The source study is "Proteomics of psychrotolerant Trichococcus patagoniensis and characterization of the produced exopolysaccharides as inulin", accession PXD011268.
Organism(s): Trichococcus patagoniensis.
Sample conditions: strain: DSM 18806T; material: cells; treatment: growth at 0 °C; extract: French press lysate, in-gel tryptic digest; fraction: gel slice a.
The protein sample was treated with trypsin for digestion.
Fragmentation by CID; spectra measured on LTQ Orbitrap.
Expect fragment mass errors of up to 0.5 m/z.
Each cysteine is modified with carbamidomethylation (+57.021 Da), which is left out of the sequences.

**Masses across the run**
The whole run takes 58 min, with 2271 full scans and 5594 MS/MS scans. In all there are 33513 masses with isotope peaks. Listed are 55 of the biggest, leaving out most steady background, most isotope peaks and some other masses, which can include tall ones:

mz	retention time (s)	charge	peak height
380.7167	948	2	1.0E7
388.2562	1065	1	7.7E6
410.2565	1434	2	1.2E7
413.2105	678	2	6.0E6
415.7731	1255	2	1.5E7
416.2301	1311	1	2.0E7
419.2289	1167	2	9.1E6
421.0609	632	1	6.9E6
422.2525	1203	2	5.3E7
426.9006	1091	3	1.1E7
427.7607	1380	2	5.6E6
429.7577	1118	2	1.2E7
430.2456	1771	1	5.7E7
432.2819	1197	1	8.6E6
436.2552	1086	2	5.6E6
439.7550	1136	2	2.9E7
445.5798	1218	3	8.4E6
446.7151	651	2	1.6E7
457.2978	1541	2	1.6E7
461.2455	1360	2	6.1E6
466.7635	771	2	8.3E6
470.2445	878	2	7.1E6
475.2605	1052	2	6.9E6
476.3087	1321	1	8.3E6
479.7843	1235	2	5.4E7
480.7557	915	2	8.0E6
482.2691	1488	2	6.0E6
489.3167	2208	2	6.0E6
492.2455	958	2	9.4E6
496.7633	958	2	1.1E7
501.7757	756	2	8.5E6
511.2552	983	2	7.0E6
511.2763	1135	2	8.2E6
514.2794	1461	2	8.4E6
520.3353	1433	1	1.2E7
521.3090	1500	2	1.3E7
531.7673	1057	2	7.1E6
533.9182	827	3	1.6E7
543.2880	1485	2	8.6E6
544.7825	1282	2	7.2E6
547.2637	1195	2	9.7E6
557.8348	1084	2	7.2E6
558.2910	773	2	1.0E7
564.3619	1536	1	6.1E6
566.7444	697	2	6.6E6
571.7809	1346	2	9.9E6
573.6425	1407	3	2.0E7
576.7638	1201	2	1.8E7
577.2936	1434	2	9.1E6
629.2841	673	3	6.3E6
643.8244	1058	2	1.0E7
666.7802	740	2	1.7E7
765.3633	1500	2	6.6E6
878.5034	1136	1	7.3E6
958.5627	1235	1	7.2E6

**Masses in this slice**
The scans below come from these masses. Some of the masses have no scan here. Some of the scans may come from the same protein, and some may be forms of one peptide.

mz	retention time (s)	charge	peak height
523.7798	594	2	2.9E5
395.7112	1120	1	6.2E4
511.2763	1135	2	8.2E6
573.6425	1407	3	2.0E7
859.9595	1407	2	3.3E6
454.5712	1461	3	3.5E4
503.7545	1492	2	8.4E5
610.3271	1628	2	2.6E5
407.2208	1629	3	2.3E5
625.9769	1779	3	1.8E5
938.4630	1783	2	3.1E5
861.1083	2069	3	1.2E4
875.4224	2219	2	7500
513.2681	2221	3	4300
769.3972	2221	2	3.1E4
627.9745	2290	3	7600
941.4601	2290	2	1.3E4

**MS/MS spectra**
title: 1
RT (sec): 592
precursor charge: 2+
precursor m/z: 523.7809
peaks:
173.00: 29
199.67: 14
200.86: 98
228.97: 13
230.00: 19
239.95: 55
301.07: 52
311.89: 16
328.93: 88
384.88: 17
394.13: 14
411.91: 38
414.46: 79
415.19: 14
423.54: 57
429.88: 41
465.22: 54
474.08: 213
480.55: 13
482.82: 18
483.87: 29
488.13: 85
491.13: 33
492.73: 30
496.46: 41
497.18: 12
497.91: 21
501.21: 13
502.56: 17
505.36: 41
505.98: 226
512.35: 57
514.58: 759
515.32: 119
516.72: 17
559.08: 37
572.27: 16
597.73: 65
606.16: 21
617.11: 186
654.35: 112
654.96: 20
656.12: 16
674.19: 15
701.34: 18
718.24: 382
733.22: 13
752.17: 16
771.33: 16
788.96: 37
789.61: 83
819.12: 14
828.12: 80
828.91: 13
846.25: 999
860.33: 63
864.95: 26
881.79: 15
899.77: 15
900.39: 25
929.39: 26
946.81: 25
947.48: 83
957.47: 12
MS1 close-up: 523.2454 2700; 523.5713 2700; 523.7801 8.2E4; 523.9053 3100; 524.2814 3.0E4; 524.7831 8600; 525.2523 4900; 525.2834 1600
First choice: VTGATENNLK
Posterior probability: 98%
Source protein: UvrABC system protein A (uvrA, A0A2T5IMH8)
Ions assigned:
- y4+, 488.13
- y5+, 617.11
- y6+, 718.24
- y8+, 846.25
- y8++, 423.54
- y9+, 947.48
- y9++, 474.08
- b2+, 200.86
- b4+, 328.93
- b5+, 429.88
- b6+, 559.08
- b9+, 900.39
- y8-H2O+, 828.12
- y9-H2O+, 929.39
- b3-H2O+, 239.95
- b5-H2O+, 411.91
- a2+, 173.00
- a4+, 301.07
- parent-H2O++, 514.58

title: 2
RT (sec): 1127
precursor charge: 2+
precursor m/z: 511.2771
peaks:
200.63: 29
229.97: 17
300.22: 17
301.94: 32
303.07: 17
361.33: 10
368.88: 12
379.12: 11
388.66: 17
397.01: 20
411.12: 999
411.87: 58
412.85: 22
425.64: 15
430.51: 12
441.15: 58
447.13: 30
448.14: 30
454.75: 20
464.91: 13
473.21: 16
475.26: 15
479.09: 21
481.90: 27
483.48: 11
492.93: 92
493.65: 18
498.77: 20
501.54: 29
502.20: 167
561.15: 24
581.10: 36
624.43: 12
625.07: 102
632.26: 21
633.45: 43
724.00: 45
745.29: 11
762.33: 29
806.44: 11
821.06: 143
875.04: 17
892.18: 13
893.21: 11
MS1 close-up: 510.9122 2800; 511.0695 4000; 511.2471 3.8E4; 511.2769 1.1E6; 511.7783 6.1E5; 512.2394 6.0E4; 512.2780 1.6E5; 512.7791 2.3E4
First choice: LSPVLAM[+15.9949]M[+15.9949]K
Posterior probability: 80%
Competing matches: something unlisted (20%)
Source protein: Aldehyde-alcohol dehydrogenase (C8U37_1337, A0A2T5I843), if the peptide is right
Ions assigned:
- y3+, 441.15
- y5+, 625.07
- y6+, 724.00
- y7+, 821.06
- y7++, 411.12
- y8++, 454.75
- b6+, 581.10
- parent-H2O++, 502.20

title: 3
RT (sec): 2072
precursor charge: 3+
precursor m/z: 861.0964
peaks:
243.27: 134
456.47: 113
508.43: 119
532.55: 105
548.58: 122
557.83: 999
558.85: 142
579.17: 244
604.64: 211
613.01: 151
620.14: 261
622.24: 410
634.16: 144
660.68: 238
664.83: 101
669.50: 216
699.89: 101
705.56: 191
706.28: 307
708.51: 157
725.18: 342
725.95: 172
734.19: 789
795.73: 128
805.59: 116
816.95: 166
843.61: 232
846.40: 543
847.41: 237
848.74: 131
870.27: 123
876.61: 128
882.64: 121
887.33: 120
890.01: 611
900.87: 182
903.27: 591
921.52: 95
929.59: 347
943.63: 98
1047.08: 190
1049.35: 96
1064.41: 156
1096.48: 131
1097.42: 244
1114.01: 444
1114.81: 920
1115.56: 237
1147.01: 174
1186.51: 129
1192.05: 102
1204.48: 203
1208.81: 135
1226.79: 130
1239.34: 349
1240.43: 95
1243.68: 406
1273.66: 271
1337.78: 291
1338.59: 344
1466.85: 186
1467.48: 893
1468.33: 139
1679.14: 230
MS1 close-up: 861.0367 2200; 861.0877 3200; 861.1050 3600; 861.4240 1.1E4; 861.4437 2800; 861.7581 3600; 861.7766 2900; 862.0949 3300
First choice: NNKVSYAIFSDVEPNPTTDTVNR
Posterior probability: 99%
Source protein: Aldehyde-alcohol dehydrogenase (C8U37_1337, A0A2T5I843)
Ions assigned:
- y8+, 903.27
- y10+, 1114.81
- y10++, 557.83
- y11+, 1243.68
- y11++, 622.24
- y15++, 846.40
- b6+, 706.28
- b11+, 1239.34
- b11++, 620.14
- b12+, 1338.59
- b13+, 1467.48
- b13++, 734.19
- b19++, 1047.08
- b21++, 1147.01
- b22++, 1204.48
- y10-H2O+ or a10+, 1096.48
- b20++ or y10-NH3+, 1097.42
- b11+ 13C, 1240.43
- b13+ 13C, 1468.33

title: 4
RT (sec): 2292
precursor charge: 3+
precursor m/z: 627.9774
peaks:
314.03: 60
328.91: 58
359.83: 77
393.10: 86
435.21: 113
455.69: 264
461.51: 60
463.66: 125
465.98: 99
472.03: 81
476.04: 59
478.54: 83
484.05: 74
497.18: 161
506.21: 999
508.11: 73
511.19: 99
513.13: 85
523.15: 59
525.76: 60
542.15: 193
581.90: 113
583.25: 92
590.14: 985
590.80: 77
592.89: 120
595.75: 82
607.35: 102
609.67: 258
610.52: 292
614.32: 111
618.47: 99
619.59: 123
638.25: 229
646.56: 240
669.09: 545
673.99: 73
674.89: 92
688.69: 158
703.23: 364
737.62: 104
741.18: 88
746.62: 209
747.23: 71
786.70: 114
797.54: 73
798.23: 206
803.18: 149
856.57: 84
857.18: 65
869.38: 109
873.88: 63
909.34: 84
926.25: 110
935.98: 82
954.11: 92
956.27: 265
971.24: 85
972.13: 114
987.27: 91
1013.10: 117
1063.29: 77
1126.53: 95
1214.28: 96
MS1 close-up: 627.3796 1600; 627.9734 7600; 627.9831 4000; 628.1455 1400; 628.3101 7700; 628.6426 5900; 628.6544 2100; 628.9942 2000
First choice: M[+31.9898]LIAELPGVGAEYPM[+15.9949]SR
Posterior probability: 85%
Competing matches: something unlisted (15%)
Source protein: Aldehyde-alcohol dehydrogenase (C8U37_1337, A0A2T5I843)
Ions assigned:
- y4+, 506.21
- y5+, 669.09
- y6+, 798.23
- y7+, 869.38
- y7++, 435.21
- y8+, 926.25
- y8++, 463.66
- y9++, 513.13
- y12++, 646.56
- y14++, 746.62
- y15++, 803.18
- b6+, 703.23
- b8+, 857.18
- b9+, 956.27
- b9++, 478.54
- b12++, 607.35
- b13++, 688.69
- b5+ or y11++, 590.14
- b14++ or y14-H2O++, 737.62

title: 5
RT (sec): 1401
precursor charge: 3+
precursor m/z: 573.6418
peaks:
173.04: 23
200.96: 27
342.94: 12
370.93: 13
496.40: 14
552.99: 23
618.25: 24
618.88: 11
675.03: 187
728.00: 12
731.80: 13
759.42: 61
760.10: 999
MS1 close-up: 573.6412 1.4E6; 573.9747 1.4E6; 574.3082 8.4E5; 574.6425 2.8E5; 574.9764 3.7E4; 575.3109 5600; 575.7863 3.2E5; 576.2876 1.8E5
First choice: TVGIIEDNKVDQIM[+15.9949]K
Posterior probability: 90%
Source protein: Aldehyde-alcohol dehydrogenase (C8U37_1337, A0A2T5I843)
Ions assigned:
- y10++, 618.25
- y11++, 675.03
- y13++, 760.10
- b2+, 200.96
- b4+, 370.93
- a2+, 173.04

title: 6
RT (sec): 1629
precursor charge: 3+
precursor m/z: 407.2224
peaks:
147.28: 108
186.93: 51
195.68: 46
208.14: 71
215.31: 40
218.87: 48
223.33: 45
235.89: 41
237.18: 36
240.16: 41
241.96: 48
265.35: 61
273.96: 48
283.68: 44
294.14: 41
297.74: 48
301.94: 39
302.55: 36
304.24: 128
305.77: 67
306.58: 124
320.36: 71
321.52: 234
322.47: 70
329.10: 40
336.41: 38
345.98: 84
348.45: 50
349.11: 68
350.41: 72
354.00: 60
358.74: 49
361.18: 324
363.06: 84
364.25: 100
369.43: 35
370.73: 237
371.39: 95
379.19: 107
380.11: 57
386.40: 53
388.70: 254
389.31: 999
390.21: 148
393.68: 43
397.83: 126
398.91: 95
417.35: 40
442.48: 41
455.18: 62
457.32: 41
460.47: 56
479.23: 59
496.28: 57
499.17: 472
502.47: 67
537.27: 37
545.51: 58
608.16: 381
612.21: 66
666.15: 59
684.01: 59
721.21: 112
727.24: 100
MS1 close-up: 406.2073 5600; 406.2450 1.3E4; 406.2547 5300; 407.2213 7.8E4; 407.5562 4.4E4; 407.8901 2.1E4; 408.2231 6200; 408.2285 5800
First choice: RNDLIEQFGK
Posterior probability: 90%
Source protein: Aldehyde-alcohol dehydrogenase (C8U37_1337, A0A2T5I843)
Ions assigned:
- y4+, 479.23
- y5+, 608.16
- y6+, 721.21
- y6++, 361.18
- b4+, 499.17
- b5+, 612.21
- b5++, 306.58
- b6++, 371.39

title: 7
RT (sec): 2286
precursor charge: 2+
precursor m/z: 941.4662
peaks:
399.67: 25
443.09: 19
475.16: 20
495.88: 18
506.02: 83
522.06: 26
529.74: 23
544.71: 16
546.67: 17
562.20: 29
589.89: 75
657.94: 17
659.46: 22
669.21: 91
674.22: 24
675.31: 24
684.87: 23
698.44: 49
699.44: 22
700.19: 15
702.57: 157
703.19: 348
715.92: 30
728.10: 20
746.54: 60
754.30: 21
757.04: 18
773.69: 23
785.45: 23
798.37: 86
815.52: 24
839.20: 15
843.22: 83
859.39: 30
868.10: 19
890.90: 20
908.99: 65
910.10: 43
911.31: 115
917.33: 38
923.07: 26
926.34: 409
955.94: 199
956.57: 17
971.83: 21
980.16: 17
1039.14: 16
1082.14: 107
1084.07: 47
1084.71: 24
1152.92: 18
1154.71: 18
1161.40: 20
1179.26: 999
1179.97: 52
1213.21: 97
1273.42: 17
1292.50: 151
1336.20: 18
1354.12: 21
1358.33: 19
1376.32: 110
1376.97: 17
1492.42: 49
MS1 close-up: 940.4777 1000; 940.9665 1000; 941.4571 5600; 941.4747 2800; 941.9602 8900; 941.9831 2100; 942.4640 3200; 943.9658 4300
Same neutral mass as scan 4, in a different charge state and at about the same time. Recurring here: scan 4's b6+, y4+, y5+, y6+, y8+ and y14++.
First choice: M[+31.9898]LIAELPGVGAEYPM[+15.9949]SR
Posterior probability: 85%
Competing matches: something unlisted (15%)
Source protein: Aldehyde-alcohol dehydrogenase (C8U37_1337, A0A2T5I843)
Ions assigned:
- y4+, 506.02
- y5+, 669.21
- y6+, 798.37
- y8+, 926.34
- y10+, 1082.14
- y11+, 1179.26
- y12+, 1292.50
- y14+, 1492.42
- y14++, 746.54
- b6+, 703.19
- b12+, 1213.21
- b13+, 1376.32
- a5+, 562.20
- y13-H2O++ or y13-NH3++, 702.57

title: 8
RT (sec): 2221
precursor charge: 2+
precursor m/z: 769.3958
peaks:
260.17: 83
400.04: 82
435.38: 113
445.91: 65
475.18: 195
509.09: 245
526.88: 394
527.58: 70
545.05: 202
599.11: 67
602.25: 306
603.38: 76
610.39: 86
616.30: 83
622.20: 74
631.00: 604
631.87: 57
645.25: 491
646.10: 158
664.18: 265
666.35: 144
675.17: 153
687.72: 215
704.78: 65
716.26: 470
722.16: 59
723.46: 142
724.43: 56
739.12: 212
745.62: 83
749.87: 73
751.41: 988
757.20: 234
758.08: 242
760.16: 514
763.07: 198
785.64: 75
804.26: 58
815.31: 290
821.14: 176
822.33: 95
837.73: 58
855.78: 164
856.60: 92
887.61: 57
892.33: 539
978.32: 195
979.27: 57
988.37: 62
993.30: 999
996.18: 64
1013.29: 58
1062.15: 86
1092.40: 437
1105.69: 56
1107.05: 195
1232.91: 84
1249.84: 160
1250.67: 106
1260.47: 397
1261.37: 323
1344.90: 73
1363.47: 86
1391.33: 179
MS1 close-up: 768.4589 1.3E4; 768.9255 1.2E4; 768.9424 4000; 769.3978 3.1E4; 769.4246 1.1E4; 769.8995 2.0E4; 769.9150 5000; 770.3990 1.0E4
First choice: STVGTVTEVNDFLR
Posterior probability: 90%
Source protein: UvrABC system protein A (uvrA, A0A2T5IMH8)
Ions assigned:
- y5+, 664.18
- y7+, 892.33
- y8+, 993.30
- y9+, 1092.40
- y12++, 675.17
- b6+, 545.05
- b10+, 988.37
- b13+, 1363.47
- y12-H2O++, 666.35
- b8-H2O+, 757.20
- parent-H2O++, 760.16

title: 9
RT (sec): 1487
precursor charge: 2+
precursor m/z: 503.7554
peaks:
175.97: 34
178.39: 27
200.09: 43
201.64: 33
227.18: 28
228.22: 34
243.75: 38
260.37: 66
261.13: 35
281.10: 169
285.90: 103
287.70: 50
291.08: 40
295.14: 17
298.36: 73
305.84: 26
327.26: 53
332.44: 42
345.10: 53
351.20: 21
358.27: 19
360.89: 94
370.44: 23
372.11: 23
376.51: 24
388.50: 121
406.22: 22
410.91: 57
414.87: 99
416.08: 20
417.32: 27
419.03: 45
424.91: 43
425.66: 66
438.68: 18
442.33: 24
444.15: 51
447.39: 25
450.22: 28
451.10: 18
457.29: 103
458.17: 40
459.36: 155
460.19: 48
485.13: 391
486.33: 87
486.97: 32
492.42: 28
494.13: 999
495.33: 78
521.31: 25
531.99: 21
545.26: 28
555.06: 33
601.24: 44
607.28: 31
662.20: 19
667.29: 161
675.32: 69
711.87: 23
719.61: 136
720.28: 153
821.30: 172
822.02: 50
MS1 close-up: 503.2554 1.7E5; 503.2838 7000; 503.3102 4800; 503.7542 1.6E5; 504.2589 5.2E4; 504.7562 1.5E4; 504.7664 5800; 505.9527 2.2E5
First choice: no confident match

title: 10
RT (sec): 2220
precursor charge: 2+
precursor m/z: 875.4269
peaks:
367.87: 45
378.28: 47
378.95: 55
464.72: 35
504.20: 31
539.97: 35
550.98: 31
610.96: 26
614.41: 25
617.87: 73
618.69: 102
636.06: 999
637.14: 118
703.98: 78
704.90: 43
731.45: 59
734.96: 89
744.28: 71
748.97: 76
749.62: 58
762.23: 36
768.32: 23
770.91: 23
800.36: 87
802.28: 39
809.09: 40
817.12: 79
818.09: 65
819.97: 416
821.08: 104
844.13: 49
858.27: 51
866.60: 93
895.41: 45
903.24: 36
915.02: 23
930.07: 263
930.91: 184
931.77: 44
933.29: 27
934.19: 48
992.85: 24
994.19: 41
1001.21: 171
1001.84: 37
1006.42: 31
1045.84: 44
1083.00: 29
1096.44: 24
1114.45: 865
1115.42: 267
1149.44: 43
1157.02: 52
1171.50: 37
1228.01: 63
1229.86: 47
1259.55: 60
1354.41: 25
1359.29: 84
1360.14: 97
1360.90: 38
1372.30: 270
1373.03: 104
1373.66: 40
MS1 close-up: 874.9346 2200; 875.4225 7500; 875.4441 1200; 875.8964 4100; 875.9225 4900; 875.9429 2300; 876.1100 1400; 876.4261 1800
First choice: DFKPDTIIAIGGGSPM[+15.9949]D
Posterior probability: 99%
Source protein: Aldehyde-alcohol dehydrogenase (C8U37_1337, A0A2T5I843)
Ions assigned:
- y4+, 464.72
- y7+, 636.06
- y8+, 748.97
- y9+, 819.97
- y14+, 1359.29
- b6+, 703.98
- b7+, 817.12
- b8+, 930.07
- b9+, 1001.21
- b10+, 1114.45
- b11+, 1171.50
- b14+, 1372.30
- y7-H2O+, 617.87
- b10-H2O+, 1096.44
- b14-H2O+, 1354.41
- b15++ or y15-H2O++, 734.96
- y7+ 13C, 637.14
- b6+ 13C, 704.90
- y9+ 13C, 821.08
- b8+ 13C, 930.91
- b10+ 13C, 1115.42

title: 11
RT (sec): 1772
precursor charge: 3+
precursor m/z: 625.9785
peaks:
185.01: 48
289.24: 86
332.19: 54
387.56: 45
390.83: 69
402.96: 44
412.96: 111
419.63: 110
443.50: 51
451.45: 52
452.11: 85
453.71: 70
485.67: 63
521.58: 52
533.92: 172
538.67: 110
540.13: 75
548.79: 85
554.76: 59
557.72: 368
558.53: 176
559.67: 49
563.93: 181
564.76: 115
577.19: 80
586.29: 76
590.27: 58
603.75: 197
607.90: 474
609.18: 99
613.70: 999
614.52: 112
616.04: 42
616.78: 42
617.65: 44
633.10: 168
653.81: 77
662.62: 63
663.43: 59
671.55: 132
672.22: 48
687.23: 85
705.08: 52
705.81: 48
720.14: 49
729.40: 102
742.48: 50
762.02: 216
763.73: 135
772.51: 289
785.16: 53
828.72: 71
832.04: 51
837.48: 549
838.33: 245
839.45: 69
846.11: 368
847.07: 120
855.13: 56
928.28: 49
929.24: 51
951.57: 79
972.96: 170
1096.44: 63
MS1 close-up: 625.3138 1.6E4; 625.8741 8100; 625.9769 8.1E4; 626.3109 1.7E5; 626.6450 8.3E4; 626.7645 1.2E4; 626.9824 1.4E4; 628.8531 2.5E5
Relative to scan 3, the neutral mass is about 705.35 Da lighter. Shared peaks include that scan's y10++ and y15++. Moved by the same mass: that scan's b11+ to 533.92 (b5+ here), b12+ to 633.10 (b6+ here), b13+ to 762.02 (b7+ here).
First choice: AIFSDVEPNPTTDTVNR
Posterior probability: 99%
Source protein: Aldehyde-alcohol dehydrogenase (C8U37_1337, A0A2T5I843)
Ions assigned:
- y6+, 705.08
- y8++, 452.11
- y10++, 557.72
- y12++, 671.55
- y13++, 729.40
- y14++, 772.51
- y15++, 846.11
- b2+, 185.01
- b5+, 533.92
- b6+, 633.10
- b7+, 762.02
- y6-H2O+, 687.23
- y14-H2O++, 763.73
- b11-H2O++, 577.19
- b15-H2O++, 785.16
- y11-NH3++ or y11-H2O++, 613.70

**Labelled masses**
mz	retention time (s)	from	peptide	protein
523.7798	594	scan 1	VTGATENNLK	uvrA
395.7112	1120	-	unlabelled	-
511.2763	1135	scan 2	LSPVLAM[+15.9949]M[+15.9949]K (uncertain)	Aldehyde-alcohol dehydrogenase (A0A2T5I843), if the peptide is right
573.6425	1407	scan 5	TVGIIEDNKVDQIM[+15.9949]K	Aldehyde-alcohol dehydrogenase (A0A2T5I843)
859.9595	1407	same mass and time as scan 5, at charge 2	TVGIIEDNKVDQIM[+15.9949]K	Aldehyde-alcohol dehydrogenase (A0A2T5I843)
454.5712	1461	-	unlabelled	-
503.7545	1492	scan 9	unlabelled	-
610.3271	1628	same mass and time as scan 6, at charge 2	RNDLIEQFGK	Aldehyde-alcohol dehydrogenase (A0A2T5I843)
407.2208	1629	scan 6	RNDLIEQFGK	Aldehyde-alcohol dehydrogenase (A0A2T5I843)
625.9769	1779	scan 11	AIFSDVEPNPTTDTVNR	Aldehyde-alcohol dehydrogenase (A0A2T5I843)
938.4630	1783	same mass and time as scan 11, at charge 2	AIFSDVEPNPTTDTVNR	Aldehyde-alcohol dehydrogenase (A0A2T5I843)
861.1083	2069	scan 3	NNKVSYAIFSDVEPNPTTDTVNR	Aldehyde-alcohol dehydrogenase (A0A2T5I843)
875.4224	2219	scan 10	DFKPDTIIAIGGGSPM[+15.9949]D	Aldehyde-alcohol dehydrogenase (A0A2T5I843)
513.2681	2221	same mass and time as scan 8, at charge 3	STVGTVTEVNDFLR	uvrA
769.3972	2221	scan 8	STVGTVTEVNDFLR	uvrA
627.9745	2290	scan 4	M[+31.9898]LIAELPGVGAEYPM[+15.9949]SR	Aldehyde-alcohol dehydrogenase (A0A2T5I843)
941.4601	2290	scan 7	M[+31.9898]LIAELPGVGAEYPM[+15.9949]SR	Aldehyde-alcohol dehydrogenase (A0A2T5I843)

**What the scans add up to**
- Scans 1 and 8: 2 peptides of UvrABC system protein A (uvrA, A0A2T5IMH8). These scans cover residues 98-111 and 614-623 of its 949 residues.
- Scans 3, 4, 5, 6, 7, 10 and 11: 6 peptides of Aldehyde-alcohol dehydrogenase (C8U37_1337, A0A2T5I843). These scans cover residues 97-111, 332-348, 389-398, 514-536 and 543-559 of its 867 residues. Scan 2 may belong here too.